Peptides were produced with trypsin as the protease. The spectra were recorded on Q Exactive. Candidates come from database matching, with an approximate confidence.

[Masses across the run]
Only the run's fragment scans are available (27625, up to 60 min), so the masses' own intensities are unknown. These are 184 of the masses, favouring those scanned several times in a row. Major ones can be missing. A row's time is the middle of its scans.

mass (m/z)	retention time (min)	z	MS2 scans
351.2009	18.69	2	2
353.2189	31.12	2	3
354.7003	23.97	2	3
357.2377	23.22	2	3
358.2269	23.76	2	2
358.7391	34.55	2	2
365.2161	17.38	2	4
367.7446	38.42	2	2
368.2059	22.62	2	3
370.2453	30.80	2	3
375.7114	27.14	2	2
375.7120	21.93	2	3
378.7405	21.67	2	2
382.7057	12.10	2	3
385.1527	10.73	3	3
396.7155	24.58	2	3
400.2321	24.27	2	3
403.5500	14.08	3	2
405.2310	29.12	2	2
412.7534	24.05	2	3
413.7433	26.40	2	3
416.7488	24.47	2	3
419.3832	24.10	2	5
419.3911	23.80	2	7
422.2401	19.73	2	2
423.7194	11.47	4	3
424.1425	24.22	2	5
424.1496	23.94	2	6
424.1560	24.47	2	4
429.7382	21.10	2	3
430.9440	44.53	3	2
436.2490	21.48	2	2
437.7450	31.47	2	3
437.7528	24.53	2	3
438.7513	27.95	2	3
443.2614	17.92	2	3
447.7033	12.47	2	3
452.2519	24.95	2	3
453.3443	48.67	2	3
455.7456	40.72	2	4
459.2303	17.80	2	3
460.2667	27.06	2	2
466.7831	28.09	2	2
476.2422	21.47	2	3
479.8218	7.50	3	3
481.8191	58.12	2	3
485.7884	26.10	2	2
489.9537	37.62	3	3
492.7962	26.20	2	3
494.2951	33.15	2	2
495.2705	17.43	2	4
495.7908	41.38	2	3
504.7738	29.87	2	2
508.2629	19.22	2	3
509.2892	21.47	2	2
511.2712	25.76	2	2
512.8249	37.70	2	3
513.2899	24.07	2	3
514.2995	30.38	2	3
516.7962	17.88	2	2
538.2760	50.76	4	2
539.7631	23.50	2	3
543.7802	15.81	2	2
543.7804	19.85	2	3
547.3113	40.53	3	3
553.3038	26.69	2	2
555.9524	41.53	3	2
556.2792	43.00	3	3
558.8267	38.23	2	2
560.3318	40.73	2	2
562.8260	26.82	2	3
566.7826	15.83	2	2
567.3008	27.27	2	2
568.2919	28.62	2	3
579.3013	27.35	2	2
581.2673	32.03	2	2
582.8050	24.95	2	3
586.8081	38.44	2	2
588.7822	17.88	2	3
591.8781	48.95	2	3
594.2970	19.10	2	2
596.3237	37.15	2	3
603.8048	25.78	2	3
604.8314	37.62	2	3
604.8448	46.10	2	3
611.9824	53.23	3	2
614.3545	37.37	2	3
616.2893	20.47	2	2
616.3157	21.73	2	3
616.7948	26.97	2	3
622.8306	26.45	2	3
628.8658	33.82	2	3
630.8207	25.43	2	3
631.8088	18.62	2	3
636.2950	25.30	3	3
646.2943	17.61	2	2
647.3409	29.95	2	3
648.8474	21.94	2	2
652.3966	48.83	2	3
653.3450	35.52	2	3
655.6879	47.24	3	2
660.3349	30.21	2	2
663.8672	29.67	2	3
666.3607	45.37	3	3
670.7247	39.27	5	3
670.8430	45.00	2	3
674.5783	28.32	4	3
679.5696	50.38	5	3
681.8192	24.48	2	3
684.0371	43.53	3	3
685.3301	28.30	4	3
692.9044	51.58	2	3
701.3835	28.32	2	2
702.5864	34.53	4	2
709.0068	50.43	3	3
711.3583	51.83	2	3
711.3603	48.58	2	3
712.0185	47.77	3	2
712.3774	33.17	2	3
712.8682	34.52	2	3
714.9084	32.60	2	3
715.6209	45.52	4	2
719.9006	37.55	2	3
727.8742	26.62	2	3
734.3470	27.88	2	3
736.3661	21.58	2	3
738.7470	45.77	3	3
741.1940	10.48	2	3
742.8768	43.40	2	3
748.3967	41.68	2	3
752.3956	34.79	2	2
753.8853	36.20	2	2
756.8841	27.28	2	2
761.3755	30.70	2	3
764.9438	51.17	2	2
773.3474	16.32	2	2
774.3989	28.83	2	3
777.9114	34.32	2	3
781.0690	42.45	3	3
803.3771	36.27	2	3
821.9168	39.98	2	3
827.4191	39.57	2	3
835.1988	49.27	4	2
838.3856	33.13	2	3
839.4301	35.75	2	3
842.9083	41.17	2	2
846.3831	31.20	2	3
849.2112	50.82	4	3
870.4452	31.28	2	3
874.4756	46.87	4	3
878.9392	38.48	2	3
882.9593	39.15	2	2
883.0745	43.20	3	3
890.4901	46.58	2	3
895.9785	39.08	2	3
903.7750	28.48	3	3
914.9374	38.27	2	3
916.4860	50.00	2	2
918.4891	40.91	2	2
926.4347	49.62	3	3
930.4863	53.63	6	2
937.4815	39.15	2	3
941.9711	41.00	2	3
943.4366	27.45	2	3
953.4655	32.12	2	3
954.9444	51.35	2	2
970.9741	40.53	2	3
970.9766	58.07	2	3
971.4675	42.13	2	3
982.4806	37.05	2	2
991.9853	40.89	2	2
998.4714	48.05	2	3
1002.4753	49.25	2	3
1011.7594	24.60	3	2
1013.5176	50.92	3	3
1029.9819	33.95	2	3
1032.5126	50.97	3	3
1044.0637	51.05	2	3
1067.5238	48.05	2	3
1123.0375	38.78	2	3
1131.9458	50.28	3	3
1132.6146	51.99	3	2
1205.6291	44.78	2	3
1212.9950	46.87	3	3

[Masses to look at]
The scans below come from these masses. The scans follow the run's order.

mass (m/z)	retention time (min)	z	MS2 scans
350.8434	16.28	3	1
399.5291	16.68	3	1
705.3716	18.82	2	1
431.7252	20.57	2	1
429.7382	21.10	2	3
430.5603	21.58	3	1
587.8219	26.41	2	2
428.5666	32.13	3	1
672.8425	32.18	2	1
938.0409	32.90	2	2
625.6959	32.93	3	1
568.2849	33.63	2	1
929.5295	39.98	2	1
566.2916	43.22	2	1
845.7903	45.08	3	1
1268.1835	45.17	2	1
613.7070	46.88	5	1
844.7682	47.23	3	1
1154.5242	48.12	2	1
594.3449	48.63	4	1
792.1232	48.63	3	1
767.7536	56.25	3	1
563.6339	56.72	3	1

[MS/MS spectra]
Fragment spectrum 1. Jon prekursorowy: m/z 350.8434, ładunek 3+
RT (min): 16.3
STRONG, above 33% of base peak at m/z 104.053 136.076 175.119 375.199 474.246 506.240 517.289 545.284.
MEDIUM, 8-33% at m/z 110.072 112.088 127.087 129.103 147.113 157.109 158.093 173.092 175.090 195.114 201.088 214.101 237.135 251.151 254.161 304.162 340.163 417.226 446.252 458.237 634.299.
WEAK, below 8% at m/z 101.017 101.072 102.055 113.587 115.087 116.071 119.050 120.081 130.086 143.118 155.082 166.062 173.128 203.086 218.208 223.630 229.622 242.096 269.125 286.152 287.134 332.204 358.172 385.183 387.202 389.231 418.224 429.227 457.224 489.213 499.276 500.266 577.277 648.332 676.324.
Possible sequences:
1. RPYGAMAER, 0.99
Identified fragments: y1 (175.119) | y2 (304.162) | y3 (375.199) | y4 (506.240) | y5 (577.277) | y6 (634.299) | b2 (254.161) | b3 (417.226) | b4 (474.246) | b5 (545.284) | b6 (676.324) | y1-H2O (157.109) | y1-NH3 (158.093) | y2-H2O (286.152) | y2-NH3 (287.134) | y3-NH3 (358.172) | y4-NH3 (489.213) | b2-NH3 (237.135) | b4-NH3 (457.224) | a3 (389.231) | a4 (446.252) | a5 (517.289) | a6 (648.332) | internal AE-CO (173.092) | internal AM-CO (175.090) | internal AE (201.088) | internal AM (203.086) | immonium E (102.055) | immonium M (104.053) | immonium R-NH3 (112.088) | immonium Y (136.076)

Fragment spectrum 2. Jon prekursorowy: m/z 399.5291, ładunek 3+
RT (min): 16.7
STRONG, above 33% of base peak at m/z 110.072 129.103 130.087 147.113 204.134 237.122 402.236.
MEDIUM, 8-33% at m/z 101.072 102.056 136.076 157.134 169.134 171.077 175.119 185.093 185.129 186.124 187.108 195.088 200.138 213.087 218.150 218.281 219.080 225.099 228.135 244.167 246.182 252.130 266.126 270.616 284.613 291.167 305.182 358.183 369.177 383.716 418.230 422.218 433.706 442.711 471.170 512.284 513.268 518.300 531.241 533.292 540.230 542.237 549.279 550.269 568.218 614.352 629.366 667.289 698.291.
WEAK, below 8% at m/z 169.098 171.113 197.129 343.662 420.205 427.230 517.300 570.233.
Possible sequences:
1. PDMSHVQPTGK, 0.99
Identified fragments: y1 (147.113) | y2 (204.134) | y3 (305.182) | y4 (402.236) | y6 (629.366) | y7++ (383.716) | y8++ (427.230) | y10++ (550.269) | b2 (213.087) | b5 (568.218) | b5++ (284.613) | b6 (667.289) | y1-H2O (129.103) | y1-NH3 (130.087) | y2-H2O (186.124) | y2-NH3 (187.108) | y5-H2O (512.284) | y5-NH3 (513.268) | y8-H2O++ (418.230) | a2 (185.093) | internal DMSH (471.170) | immonium Q (101.072) | immonium H (110.072)

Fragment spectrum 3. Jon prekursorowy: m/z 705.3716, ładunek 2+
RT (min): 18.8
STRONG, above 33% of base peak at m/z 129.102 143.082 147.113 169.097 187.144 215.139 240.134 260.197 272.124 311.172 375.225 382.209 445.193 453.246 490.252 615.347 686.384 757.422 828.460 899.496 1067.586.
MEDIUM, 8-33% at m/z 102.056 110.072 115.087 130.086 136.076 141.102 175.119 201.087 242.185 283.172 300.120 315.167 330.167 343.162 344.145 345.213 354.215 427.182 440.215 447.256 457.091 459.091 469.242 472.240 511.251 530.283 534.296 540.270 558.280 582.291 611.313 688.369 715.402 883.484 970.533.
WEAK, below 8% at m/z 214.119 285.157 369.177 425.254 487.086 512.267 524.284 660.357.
Possible sequences:
1. AAEAPAAAAAPAASAAK, 0.99
Identified fragments: y1 (147.113) | y5 (447.256) | y7 (615.347) | y8 (686.384) | y9 (757.422) | y10 (828.460) | y11 (899.496) | y12 (970.533) | y13 (1067.586) | y13++ (534.296) | b2 (143.082) | b3 (272.124) | b4 (343.162) | b5 (440.215) | b6 (511.251) | b7 (582.291) | y1-H2O (129.102) | y1-NH3 (130.086) | a2 (115.087) | a4 (315.167) | internal AP-CO (141.102) | internal AP (169.097) | internal AE (201.087) | internal AAA (214.119) | internal APA (240.134) | internal AAAA (285.157) | internal APAA (311.172) | internal AEAP (369.177) | internal PAAAA (382.209) | internal PAAAAA (453.246) | internal PAASAA (469.242) | immonium E (102.056)

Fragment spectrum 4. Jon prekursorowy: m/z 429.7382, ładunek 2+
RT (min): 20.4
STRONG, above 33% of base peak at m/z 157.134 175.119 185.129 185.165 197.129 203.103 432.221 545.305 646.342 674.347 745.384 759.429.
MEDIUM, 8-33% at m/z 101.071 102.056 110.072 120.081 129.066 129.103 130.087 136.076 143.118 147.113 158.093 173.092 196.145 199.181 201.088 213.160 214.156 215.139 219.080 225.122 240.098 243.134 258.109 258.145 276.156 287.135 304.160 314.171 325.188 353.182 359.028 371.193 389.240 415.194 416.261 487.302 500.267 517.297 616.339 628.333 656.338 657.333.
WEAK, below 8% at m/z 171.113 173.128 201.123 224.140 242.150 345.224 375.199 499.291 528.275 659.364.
Possible sequences:
1. LAELGAER, 0.99
Identified fragments: y1 (175.119) | y2 (304.160) | y3 (375.199) | y4 (432.221) | y5 (545.305) | y6 (674.347) | y7 (745.384) | b2 (185.129) | b3 (314.171) | y1-NH3 (158.093) | y2-NH3 (287.135) | y4-NH3 (415.194) | y5-NH3 (528.275) | y6-H2O (656.338) | a2 (157.134) | internal GA-CO (101.071) | internal GA (129.066) | internal LG-CO (143.118) | internal LG (171.113) | internal AE-CO (173.092) | internal AE (201.088) | internal EL-CO (215.139) | internal EL-H2O (225.122) | internal GAE-H2O (240.098) | internal LGA (242.150) | internal EL (243.134) | internal GAE (258.109) | internal AELG (371.193) | immonium E (102.056)

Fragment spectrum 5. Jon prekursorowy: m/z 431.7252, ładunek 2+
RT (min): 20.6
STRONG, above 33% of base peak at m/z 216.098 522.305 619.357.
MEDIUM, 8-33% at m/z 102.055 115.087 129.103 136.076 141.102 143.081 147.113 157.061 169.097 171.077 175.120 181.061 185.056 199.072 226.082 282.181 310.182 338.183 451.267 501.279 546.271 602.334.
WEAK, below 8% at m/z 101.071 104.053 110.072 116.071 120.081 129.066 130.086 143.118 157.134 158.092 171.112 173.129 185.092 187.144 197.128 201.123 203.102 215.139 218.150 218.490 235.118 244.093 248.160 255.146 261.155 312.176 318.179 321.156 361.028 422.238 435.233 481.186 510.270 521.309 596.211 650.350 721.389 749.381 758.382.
Possible sequences:
1. NEPALYR, 0.99
Identified fragments: y1 (175.120) | y2 (338.183) | y3 (451.267) | y4 (522.305) | y5 (619.357) | y5++ (310.182) | b2 (244.093) | y1-NH3 (158.092) | y2-NH3 (321.156) | y5-NH3 (602.334) | b2-H2O (226.082) | a2 (216.098) | internal PA-CO (141.102) | internal PA (169.097) | internal PAL (282.181) | immonium E (102.055) | immonium Y (136.076)

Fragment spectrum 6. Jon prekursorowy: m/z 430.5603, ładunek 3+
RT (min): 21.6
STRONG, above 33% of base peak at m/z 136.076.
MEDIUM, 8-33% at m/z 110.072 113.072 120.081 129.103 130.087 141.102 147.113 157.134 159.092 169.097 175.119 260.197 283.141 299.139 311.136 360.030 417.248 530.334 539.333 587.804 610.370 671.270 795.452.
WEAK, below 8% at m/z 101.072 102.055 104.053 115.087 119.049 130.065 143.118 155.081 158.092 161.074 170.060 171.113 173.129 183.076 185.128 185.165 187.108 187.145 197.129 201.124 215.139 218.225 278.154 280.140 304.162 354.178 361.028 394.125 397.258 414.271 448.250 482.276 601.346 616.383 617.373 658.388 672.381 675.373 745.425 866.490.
Possible sequences:
1. YYPANAAAAHIK, 0.99
Identified fragments: y1 (147.113) | y2 (260.197) | y3 (397.258) | y5 (539.333) | y6 (610.370) | y8 (795.452) | y9 (866.490) | y10++ (482.276) | y1-H2O (129.103) | y1-NH3 (130.087) | a2 (299.139) | internal AAH (280.140) | internal PAN (283.141) | internal PANA (354.178) | immonium H (110.072) | immonium Y (136.076)

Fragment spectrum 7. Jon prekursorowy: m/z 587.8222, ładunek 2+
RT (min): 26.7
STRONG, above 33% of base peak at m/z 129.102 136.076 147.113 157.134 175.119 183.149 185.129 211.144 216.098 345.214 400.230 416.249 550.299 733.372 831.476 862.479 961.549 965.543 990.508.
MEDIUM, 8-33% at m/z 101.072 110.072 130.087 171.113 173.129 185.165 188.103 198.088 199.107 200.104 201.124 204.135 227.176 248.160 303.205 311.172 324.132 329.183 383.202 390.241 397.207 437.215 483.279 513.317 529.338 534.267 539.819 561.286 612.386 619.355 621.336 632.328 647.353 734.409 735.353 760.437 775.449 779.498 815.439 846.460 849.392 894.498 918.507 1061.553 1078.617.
Possible sequences:
1. LAGSLTAGDELK, 0.99
Identified fragments: y1 (147.113) | y5 (561.286) | y6 (632.328) | y7 (733.372) | y8 (846.460) | y10 (990.508) | y11 (1061.553) | b2 (185.129) | b4 (329.183) | y1-H2O (129.102) | y1-NH3 (130.087) | b4-H2O (311.172) | a2 (157.134) | internal AGS-H2O (198.088) | internal AGS (216.098)

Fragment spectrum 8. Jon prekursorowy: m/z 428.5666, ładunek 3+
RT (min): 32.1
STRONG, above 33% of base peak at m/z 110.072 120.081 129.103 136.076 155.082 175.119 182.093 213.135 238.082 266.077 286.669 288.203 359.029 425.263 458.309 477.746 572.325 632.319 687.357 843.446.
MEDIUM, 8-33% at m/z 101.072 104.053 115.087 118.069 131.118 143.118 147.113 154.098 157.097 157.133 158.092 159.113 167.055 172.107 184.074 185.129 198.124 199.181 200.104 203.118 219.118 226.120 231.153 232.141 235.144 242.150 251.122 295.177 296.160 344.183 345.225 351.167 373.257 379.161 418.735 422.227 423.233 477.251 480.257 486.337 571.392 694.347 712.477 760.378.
Possible sequences:
1. QALQGVDFHLR, 0.99
Identified fragments: y1 (175.119) | y2 (288.203) | y3 (425.263) | y3++ (213.135) | y4 (572.325) | y4++ (286.669) | y5 (687.357) | y5++ (344.183) | y7 (843.446) | y7++ (422.227) | b2 (200.104) | y1-NH3 (158.092) | y8-H2O++ (477.251) | y8-NH3++ (477.746) | b2-H2O (182.093) | b3-H2O (295.177) | b3-NH3 (296.160) | b4-H2O (423.233) | b5-H2O (480.257) | b7-H2O (694.347) | a1 (101.072) | a2 (172.107) | internal GV-CO (129.103) | internal GV (157.097) | internal AL-CO (157.133) | internal AL (185.129) | internal LQ (242.150) | immonium H (110.072) | immonium F (120.081)

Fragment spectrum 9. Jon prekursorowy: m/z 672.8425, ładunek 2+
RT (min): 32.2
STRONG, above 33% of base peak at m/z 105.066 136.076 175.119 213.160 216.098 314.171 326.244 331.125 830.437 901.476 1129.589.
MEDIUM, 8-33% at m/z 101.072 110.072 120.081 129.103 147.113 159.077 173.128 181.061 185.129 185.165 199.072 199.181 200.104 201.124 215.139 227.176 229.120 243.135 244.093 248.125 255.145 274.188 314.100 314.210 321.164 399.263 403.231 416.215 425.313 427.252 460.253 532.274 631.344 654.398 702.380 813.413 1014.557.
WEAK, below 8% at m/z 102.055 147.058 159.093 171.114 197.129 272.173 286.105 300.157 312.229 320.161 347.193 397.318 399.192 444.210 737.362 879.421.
Possible sequences:
1. SQDIAQAVEEVR, 0.99
Identified fragments: y1 (175.119) | y2 (274.188) | y3 (403.231) | y4 (532.274) | y5 (631.344) | y6 (702.380) | y7 (830.437) | y8 (901.476) | y9 (1014.557) | y10 (1129.589) | b2 (216.098) | b3 (331.125) | b4 (444.210) | b8 (813.413) | b2-NH3 (199.072) | b3-NH3 (314.100) | a4 (416.215) | internal AV (171.114) | internal IA (185.129) | internal AQ (200.104) | internal DI-CO (201.124) | internal DI (229.120) | internal QD (244.093) | internal DIA (300.157) | immonium Q (101.072) | immonium E (102.055)

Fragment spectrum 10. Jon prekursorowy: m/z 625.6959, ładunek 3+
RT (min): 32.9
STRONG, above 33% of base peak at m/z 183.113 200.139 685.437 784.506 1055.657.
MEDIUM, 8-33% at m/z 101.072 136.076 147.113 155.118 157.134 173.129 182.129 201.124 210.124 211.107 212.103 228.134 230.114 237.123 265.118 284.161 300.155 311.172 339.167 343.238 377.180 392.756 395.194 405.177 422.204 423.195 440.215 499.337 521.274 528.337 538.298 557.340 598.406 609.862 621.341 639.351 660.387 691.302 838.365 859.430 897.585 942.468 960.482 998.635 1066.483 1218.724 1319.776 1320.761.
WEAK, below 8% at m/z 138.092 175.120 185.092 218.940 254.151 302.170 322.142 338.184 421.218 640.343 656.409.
Possible sequences:
1. QVQTVTYGTLVSVRPVK, 0.99
Identified fragments: y1 (147.113) | y3 (343.238) | y4 (499.337) | y5 (598.406) | y6 (685.437) | y7 (784.506) | y7++ (392.756) | y8 (897.585) | y9 (998.635) | y10 (1055.657) | y10++ (528.337) | y11 (1218.724) | y11++ (609.862) | y12 (1319.776) | y12++ (660.387) | b2 (228.134) | b2-H2O (210.124) | b2-NH3 (211.107) | b3-H2O (338.184) | b3-NH3 (339.167) | b4-NH3 (440.215) | b5-H2O (538.298) | b6-H2O (639.351) | b8-H2O (859.430) | b9-H2O (960.482) | a1 (101.072) | a2 (200.139) | internal TV-CO (173.129) | internal TV-H2O (183.113) | internal TV (201.124) | internal QT-H2O (212.103) | internal QT (230.114) | internal TY-CO (237.123) | internal TY (265.118) | internal TVT-H2O (284.161) | internal TVT (302.170) | internal TYG (322.142) | immonium Y (136.076)

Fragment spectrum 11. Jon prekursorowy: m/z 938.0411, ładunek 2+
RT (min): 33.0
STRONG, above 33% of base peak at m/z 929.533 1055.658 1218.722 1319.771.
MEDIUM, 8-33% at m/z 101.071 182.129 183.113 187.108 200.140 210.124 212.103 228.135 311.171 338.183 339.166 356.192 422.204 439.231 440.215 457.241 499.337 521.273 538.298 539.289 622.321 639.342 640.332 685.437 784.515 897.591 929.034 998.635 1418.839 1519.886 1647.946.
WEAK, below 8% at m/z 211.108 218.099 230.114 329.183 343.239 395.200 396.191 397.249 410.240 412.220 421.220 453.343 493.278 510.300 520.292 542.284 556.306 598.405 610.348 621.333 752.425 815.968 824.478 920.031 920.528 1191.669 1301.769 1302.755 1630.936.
The same neutral mass as scan 10, at another charge and at about the same time. Recurring here: scan 10's y4, y5, y6, y8, y9, y10, y11 and y12.
Possible sequences:
1. QVQTVTYGTLVSVRPVK, 0.99
Identified fragments: y4 (499.337) | y5 (598.405) | y6 (685.437) | y8 (897.591) | y9 (998.635) | y10 (1055.658) | y11 (1218.722) | y12 (1319.771) | y13 (1418.839) | y14 (1519.886) | y15 (1647.946) | y15++ (824.478) | b2 (228.135) | b3 (356.192) | b4 (457.241) | b5 (556.306) | y12-H2O (1301.769) | y12-NH3 (1302.755) | y15-NH3++ (815.968) | b2-H2O (210.124) | b2-NH3 (211.108) | b3-H2O (338.183) | b3-NH3 (339.166) | b4-H2O (439.231) | b4-NH3 (440.215) | b5-H2O (538.298) | b5-NH3 (539.289) | b6-H2O (639.342) | b6-NH3 (640.332) | a1 (101.071) | a2 (200.140) | p-H2O++ (929.034) | p-NH3++ (929.533) | internal VS (187.108) | internal QT-H2O (212.103) | internal QT (230.114) | internal VQT-H2O (311.171) | internal VQT (329.183)

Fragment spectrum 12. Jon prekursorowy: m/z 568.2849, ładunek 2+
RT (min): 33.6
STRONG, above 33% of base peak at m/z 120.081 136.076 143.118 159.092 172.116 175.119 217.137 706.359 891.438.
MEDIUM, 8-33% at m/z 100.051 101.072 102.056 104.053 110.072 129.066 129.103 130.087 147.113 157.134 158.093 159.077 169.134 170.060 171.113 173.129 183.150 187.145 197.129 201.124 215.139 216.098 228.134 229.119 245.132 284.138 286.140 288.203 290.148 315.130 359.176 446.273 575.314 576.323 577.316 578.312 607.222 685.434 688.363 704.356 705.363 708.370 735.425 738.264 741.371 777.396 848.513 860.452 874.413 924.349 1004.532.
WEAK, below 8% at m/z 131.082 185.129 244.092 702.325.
Possible sequences:
1. MINAEMLTGR, 0.99
Identified fragments: y1 (175.119) | y4 (446.273) | y5 (577.316) | y6 (706.359) | y7 (777.396) | y8 (891.438) | y9 (1004.532) | b2 (245.132) | b3 (359.176) | y1-NH3 (158.093) | y8-NH3 (874.413) | a2 (217.137) | internal NAE (315.130) | immonium E (102.056) | immonium M (104.053)

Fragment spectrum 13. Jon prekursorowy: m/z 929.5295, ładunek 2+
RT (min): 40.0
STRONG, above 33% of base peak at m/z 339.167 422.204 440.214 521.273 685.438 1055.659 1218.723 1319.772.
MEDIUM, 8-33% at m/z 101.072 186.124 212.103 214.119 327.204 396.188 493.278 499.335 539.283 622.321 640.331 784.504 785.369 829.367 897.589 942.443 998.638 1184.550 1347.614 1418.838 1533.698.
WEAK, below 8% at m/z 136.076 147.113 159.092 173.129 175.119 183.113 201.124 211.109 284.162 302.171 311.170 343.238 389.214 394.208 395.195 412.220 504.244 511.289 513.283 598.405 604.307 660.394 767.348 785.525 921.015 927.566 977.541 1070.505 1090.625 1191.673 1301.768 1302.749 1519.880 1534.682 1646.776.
Against scan 10, the neutral mass is about 17.02 Da lighter. Recurring here: scan 10's y6, y7, y8, y9, y10, y11, y12 and y12++. Moved by the same mass: scan 10's b2 to 211.109.
Possible sequences:
1. (pyro)-QVQTVTYGTLVSVRPVK, 0.99
Identified fragments: y1 (147.113) | y3 (343.238) | y4 (499.335) | y5 (598.405) | y6 (685.438) | y7 (784.504) | y8 (897.589) | y9 (998.638) | y10 (1055.659) | y11 (1218.723) | y12 (1319.772) | y12++ (660.394) | y13 (1418.838) | y14 (1519.880) | b2 (211.109) | b3 (339.167) | b4 (440.214) | b5 (539.283) | b6 (640.331) | y12-H2O (1301.768) | y12-NH3 (1302.749) | b4-H2O (422.204) | b5-H2O (521.273) | b6-H2O (622.321) | a2 (183.113) | a3 (311.170) | a4 (412.220) | a5 (511.289) | p-NH3++ (921.015) | internal TV-CO (173.129) | internal TV (201.124) | internal TVT-H2O (284.162) | internal TVT (302.171) | immonium Q (101.072) | immonium Y (136.076)

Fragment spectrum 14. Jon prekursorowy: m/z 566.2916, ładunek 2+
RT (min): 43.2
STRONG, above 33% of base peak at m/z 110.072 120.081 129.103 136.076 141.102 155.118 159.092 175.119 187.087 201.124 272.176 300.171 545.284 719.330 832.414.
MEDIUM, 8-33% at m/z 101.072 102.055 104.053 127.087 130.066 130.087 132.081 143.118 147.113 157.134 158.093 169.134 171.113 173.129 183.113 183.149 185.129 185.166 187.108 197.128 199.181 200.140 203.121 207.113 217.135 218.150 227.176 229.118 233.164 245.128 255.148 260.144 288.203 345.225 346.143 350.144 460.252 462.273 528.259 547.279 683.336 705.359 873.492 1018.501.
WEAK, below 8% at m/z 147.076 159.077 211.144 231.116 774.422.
Possible sequences:
1. LWIC(pam)PSWR, 0.99
Identified fragments: y1 (175.119) | y4 (545.284) | y5 (719.330) | y6 (832.414) | y7 (1018.501) | b2 (300.171) | y1-NH3 (158.093) | y4-NH3 (528.259) | a2 (272.176) | immonium W (159.092)

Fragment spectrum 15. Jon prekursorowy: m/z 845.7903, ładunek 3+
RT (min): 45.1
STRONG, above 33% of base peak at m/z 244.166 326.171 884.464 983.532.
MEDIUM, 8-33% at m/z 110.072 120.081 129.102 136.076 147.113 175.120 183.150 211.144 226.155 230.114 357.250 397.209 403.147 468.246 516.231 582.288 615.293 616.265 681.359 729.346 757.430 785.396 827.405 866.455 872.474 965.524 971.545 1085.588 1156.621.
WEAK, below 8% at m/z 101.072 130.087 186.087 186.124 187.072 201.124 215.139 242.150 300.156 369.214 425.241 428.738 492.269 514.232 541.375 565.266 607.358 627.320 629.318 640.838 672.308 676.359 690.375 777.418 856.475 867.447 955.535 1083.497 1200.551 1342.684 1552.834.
Possible sequences:
1. FTQHTGLVVPLDAANVDTDAIIPK, 0.99
Identified fragments: y1 (147.113) | y2 (244.166) | y3 (357.250) | y5 (541.375) | y8 (872.474) | y9 (971.545) | y10 (1085.588) | y11 (1156.621) | y13 (1342.684) | y15 (1552.834) | b5 (615.293) | b6 (672.308) | b7 (785.396) | b8 (884.464) | b9 (983.532) | b9++ (492.269) | b13++ (690.375) | y1-H2O (129.102) | y1-NH3 (130.087) | y2-H2O (226.155) | b8-H2O (866.455) | b8-NH3 (867.447) | b9-H2O (965.524) | b13-H2O++ (681.359) | a8 (856.475) | a9 (955.535) | internal PL-CO (183.150) | internal AN (186.087) | internal DA (187.072) | internal PL (211.144) | internal TQ (230.114) | internal LDA (300.156) | internal PLD (326.171) | internal PLDA (397.209) | internal DTDA (403.147) | internal VPLD (425.241) | internal PLDAA (468.246) | internal PLDAAN (582.288) | immonium Q (101.072) | immonium H (110.072) | immonium F (120.081)

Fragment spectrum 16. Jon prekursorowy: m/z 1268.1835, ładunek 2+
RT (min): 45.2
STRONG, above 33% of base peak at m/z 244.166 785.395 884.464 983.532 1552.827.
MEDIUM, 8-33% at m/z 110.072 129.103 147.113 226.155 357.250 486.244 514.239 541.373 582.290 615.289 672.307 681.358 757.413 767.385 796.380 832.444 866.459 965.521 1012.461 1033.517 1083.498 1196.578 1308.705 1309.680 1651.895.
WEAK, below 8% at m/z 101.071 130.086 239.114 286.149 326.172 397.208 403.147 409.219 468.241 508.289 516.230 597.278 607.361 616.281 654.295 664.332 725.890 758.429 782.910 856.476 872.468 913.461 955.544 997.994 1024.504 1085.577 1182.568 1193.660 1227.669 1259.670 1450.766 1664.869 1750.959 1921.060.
Same neutral mass as scan 15, in a different charge state and at about the same time. Shared peaks include that scan's b9, y1, y2, y3, y5, y8, y10 and y15.
Possible sequences:
1. FTQHTGLVVPLDAANVDTDAIIPK, 0.99
Identified fragments: y1 (147.113) | y2 (244.166) | y3 (357.250) | y5 (541.373) | y8 (872.468) | y10 (1085.577) | y12 (1227.669) | y15 (1552.827) | y16 (1651.895) | y17 (1750.959) | y19 (1921.060) | b4 (514.239) | b5 (615.289) | b6 (672.307) | b7 (785.395) | b8 (884.464) | b9 (983.532) | b11 (1193.660) | b12 (1308.705) | b14 (1450.766) | b14++ (725.890) | b15++ (782.910) | b16++ (832.444) | b19++ (997.994) | b20++ (1033.517) | y1-H2O (129.103) | y1-NH3 (130.086) | y2-H2O (226.155) | b5-H2O (597.278) | b6-H2O (654.295) | b7-H2O (767.385) | b8-H2O (866.459) | b9-H2O (965.521) | b13-H2O++ (681.358) | b20-H2O++ (1024.504) | a4 (486.244) | p-NH3++ (1259.670) | internal HT (239.114) | internal PLD (326.172) | internal PLDA (397.208) | internal DTDA (403.147) | internal HTGL (409.219) | internal PLDAAN (582.290) | immonium Q (101.071) | immonium H (110.072)

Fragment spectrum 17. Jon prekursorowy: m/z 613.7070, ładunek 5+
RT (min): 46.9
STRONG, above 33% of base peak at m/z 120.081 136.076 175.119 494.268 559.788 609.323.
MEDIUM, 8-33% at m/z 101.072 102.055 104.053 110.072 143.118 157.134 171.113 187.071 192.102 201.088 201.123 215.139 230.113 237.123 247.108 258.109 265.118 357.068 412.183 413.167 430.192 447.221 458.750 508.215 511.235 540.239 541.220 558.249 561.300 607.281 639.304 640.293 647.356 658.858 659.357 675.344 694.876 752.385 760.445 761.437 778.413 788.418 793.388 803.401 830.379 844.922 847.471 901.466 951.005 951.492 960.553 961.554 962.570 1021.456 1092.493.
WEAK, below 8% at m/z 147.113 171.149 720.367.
Possible sequences:
1. QTAEQVPGSEHVIDADAVVMAFGFRPHR, 0.90
Identified fragments: y1 (175.119) | y7++ (458.750) | y8++ (494.268) | y9++ (559.788) | y10++ (609.323) | y11++ (658.858) | y15++ (844.922) | y16++ (901.466) | y17++ (951.005) | y22+++ (803.401) | b2 (230.113) | b4 (430.192) | b5 (558.249) | b4-H2O (412.183) | b4-NH3 (413.167) | b5-H2O (540.239) | b5-NH3 (541.220) | b6-H2O (639.304) | b6-NH3 (640.293) | b8-H2O (793.388) | b16-H2O++ (830.379) | a1 (101.072) | internal AV-CO (143.118) | internal AV (171.113) | internal DA (187.071) | internal AE (201.088) | internal EQ (258.109) | internal PGSEH (508.215) | internal PGSEHV (607.281) | immonium E (102.055) | immonium M (104.053) | immonium H (110.072) | immonium F (120.081) | y11++ isotope (659.357)
Probably mixed in: YTISLMVLER [z=2] - b2 (265.118) | y5 (647.356) | y6 (760.445) | y7 (847.471) | y8 (960.553)

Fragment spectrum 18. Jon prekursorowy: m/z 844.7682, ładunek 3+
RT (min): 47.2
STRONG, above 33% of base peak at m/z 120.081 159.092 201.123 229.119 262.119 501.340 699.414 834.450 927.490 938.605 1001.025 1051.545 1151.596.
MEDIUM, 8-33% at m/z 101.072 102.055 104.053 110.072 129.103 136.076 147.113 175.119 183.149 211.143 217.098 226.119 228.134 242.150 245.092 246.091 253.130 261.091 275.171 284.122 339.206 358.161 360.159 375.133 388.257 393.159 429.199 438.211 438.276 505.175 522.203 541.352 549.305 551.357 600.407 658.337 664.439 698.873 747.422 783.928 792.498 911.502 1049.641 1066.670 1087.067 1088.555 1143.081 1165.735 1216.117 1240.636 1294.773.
Possible sequences:
1. VEEATFWTGLRPMTPDGTPIVGR at M+2, 0.99
Identified fragments: y1 (175.119) | y5 (541.352) | y7 (699.414) | y9 (911.502) | y12 (1240.636) | y13++ (698.873) | y15++ (783.928) | y16++ (834.450) | y17++ (927.490) | y18++ (1001.025) | y19++ (1051.545) | y20++ (1087.067) | y21++ (1151.596) | y22++ (1216.117) | b2 (229.119) | b3 (358.161) | b4 (429.199) | y21-NH3++ (1143.081) | a2 (201.123) | internal PI-CO (183.149) | internal PI (211.143) | immonium E (102.055) | immonium M (104.053) | immonium F (120.081) | immonium W (159.092)

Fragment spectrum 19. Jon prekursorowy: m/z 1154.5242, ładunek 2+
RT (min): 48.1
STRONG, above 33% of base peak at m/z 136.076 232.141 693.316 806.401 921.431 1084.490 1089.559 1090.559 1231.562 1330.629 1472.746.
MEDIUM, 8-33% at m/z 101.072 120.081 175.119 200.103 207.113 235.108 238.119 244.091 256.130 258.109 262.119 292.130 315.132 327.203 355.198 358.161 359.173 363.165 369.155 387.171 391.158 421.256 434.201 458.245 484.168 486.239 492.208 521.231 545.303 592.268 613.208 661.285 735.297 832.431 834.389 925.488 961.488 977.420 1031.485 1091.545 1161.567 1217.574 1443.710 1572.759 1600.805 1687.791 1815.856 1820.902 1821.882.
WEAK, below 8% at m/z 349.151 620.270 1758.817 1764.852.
Possible sequences:
1. YAQEGADELVFYDITASSDGR at M+1, 0.99
Identified fragments: y1 (175.119) | y2 (232.141) | y4 (434.201) | y5 (521.231) | y6 (592.268) | y7 (693.316) | y8 (806.401) | y9 (921.431) | y10 (1084.490) | y11 (1231.562) | y12 (1330.629) | y13 (1443.710) | y14 (1572.759) | y15 (1687.791) | y16 (1758.817) | y17 (1815.856) | b2 (235.108) | b3 (363.165) | b4 (492.208) | b6 (620.270) | b7 (735.297) | b9 (977.420) | a2 (207.113) | internal AQ (200.103) | internal GAD (244.091) | internal QE (258.109) | internal QEG (315.132) | internal DEL (358.161) | immonium Q (101.072) | immonium F (120.081) | immonium Y (136.076)

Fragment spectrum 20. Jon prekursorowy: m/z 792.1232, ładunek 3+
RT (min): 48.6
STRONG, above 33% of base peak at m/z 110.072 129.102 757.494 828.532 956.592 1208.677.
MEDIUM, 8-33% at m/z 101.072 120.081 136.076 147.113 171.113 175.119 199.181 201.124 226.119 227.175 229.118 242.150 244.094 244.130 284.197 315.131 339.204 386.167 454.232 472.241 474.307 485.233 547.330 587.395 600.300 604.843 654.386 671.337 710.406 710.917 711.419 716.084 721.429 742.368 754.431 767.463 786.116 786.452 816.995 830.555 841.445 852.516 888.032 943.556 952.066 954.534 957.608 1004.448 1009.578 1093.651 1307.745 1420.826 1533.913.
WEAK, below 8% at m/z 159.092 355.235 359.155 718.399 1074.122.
Possible sequences:
1. LDKDQAAVLLVDHQAGLLSLVR, 0.99
Identified fragments: y1 (175.119) | y4 (474.307) | y5 (587.395) | y7 (757.494) | y8 (828.532) | y9 (956.592) | y10 (1093.651) | y10++ (547.330) | y11 (1208.677) | y11++ (604.843) | y12 (1307.745) | y13 (1420.826) | y13++ (710.917) | y14 (1533.913) | y14++ (767.463) | y15++ (816.995) | y16++ (852.516) | y17++ (888.032) | y18++ (952.066) | y19++ (1009.578) | y20+++ (716.084) | y21+++ (754.431) | b2 (229.118) | b4 (472.241) | b5 (600.300) | b6 (671.337) | b7 (742.368) | b8 (841.445) | b9 (954.534) | y18-NH3++ (943.556) | b3-H2O (339.204) | b4-H2O (454.232) | a2 (201.124) | p-H2O+++ (786.116) | p-NH3+++ (786.452) | internal AV (171.113) | internal LL-CO (199.181) | internal LL (227.175) | internal AAV (242.150) | internal DQ (244.094) | internal DK (244.130) | internal AVL (284.197) | internal DQA (315.131) | internal AAVL (355.235) | internal DKD (359.155) | internal DQAA (386.167) | immonium Q (101.072) | immonium H (110.072) | y13++ isotope (711.419)

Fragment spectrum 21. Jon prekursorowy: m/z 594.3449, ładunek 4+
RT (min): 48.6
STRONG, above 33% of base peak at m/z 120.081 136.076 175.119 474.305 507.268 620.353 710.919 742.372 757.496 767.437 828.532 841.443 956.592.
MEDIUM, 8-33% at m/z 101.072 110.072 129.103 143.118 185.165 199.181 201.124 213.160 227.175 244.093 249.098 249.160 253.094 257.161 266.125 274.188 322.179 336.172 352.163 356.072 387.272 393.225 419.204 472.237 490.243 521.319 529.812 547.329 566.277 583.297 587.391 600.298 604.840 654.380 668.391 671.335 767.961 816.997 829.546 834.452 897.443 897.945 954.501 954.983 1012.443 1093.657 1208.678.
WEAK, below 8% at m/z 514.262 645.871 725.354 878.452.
The same neutral mass as scan 20, in a different charge state and at about the same time. The peaks in common include scan 20's y8, y9, y10, y10++, y11, y11++, y13++ and y15++.
Possible sequences:
1. LDKDQAAVLLVDHQAGLLSLVR, 0.99
Identified fragments: y1 (175.119) | y2 (274.188) | y3 (387.272) | y4 (474.305) | y5 (587.391) | y7 (757.496) | y8 (828.532) | y9 (956.592) | y10 (1093.657) | y10++ (547.329) | y11 (1208.678) | y11++ (604.840) | y12++ (654.380) | y13++ (710.919) | y15++ (816.997) | b4 (472.237) | b5 (600.298) | b6 (671.335) | b6++ (336.172) | b7 (742.372) | b8 (841.443) | y2-NH3 (257.161) | y12-NH3++ (645.871) | b7-NH3 (725.354) | a2 (201.124) | internal VL-CO (185.165) | internal LL-CO (199.181) | internal VL (213.160) | internal LL (227.175) | internal DQ (244.093) | internal DH (253.094) | internal HQ (266.125) | internal VDH (352.163) | immonium Q (101.072) | immonium H (110.072)

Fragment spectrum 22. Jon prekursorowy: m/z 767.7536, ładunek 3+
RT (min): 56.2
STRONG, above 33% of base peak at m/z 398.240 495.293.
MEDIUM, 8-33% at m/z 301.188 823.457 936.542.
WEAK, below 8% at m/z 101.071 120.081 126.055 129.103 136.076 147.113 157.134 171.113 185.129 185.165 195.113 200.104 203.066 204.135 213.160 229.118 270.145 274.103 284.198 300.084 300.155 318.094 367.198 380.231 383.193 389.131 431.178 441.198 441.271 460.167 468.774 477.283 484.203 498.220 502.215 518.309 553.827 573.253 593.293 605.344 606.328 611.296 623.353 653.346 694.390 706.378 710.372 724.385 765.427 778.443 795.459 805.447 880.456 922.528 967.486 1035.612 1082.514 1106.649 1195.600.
Possible sequences:
1. LGPDLDLVIVALDSDAAQPPPGK, 0.99
Identified fragments: y1 (147.113) | y2 (204.135) | y3 (301.188) | y4 (398.240) | y5 (495.293) | y6 (623.353) | y7 (694.390) | y8 (765.427) | y9 (880.456) | y10 (967.486) | y11 (1082.514) | y12 (1195.600) | b2 (171.113) | b4 (383.193) | b7 (724.385) | b8 (823.457) | b9 (936.542) | b10 (1035.612) | b11 (1106.649) | y1-H2O (129.103) | y4-H2O (380.231) | y6-NH3 (606.328) | b6-H2O (593.293) | b7-H2O (706.378) | b8-H2O (805.447) | a8 (795.459) | internal AL-CO (157.134) | internal AL (185.129) | internal LV-CO (185.165) | internal PP (195.113) | internal AQ (200.104) | internal DS (203.066) | internal LV (213.160) | internal DL (229.118) | internal SDA (274.103) | internal IVA (284.198) | internal DSD-H2O (300.084) | internal ALD (300.155) | internal DSD (318.094) | internal DSDA (389.131) | internal LDSD (431.178) | internal PDLD (441.198) | internal LDLV (441.271) | immonium Q (101.071)

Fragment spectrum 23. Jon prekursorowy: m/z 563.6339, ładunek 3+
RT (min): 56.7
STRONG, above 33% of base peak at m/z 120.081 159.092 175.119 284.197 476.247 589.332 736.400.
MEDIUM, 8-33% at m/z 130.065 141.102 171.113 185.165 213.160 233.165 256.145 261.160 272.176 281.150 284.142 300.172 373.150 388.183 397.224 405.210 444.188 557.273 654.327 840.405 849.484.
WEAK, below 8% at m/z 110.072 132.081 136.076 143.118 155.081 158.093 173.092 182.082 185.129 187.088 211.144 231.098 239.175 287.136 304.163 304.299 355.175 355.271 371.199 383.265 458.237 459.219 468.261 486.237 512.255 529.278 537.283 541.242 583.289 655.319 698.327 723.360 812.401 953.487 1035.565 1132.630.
Possible sequences:
1. IWADAPWIFLATER, 0.99
Identified fragments: y1 (175.119) | y2 (304.163) | y3 (405.210) | y4 (476.247) | y5 (589.332) | y6 (736.400) | y7 (849.484) | y8 (1035.565) | b2 (300.172) | b4 (486.237) | b5 (557.273) | b6 (654.327) | b7 (840.405) | b8 (953.487) | y1-NH3 (158.093) | y2-NH3 (287.136) | y3-NH3 (388.183) | y4-H2O (458.237) | y4-NH3 (459.219) | a2 (272.176) | a5 (529.278) | internal AT-H2O (155.081) | internal AT (173.092) | internal LA (185.129) | internal TE (231.098) | internal IF-CO (233.165) | internal PW-CO (256.145) | internal IF (261.160) | internal PW (284.142) | internal APW (355.175) | internal WAD (373.150) | internal PWI (397.224) | internal WADA (444.188) | internal APWI (468.261) | immonium F (120.081) | immonium W (159.092)

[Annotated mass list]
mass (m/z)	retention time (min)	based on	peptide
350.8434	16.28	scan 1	RPYGAMAER
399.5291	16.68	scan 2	PDMSHVQPTGK
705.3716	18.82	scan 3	AAEAPAAAAAPAASAAK
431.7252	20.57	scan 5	NEPALYR
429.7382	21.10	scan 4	LAELGAER
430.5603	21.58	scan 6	YYPANAAAAHIK
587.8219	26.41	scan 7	LAGSLTAGDELK
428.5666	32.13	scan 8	QALQGVDFHLR
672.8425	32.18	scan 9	SQDIAQAVEEVR
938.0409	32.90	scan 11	QVQTVTYGTLVSVRPVK
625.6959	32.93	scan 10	QVQTVTYGTLVSVRPVK
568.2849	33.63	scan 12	MINAEMLTGR
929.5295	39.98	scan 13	(pyro)-QVQTVTYGTLVSVRPVK
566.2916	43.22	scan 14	LWIC(pam)PSWR
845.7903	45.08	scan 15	FTQHTGLVVPLDAANVDTDAIIPK
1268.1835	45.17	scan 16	FTQHTGLVVPLDAANVDTDAIIPK
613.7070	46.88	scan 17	QTAEQVPGSEHVIDADAVVMAFGFRPHR
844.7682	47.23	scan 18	VEEATFWTGLRPMTPDGTPIVGR at M+2
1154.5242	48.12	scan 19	YAQEGADELVFYDITASSDGR at M+1
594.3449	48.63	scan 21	LDKDQAAVLLVDHQAGLLSLVR
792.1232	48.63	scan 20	LDKDQAAVLLVDHQAGLLSLVR
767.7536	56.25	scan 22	LGPDLDLVIVALDSDAAQPPPGK
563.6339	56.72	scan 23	IWADAPWIFLATER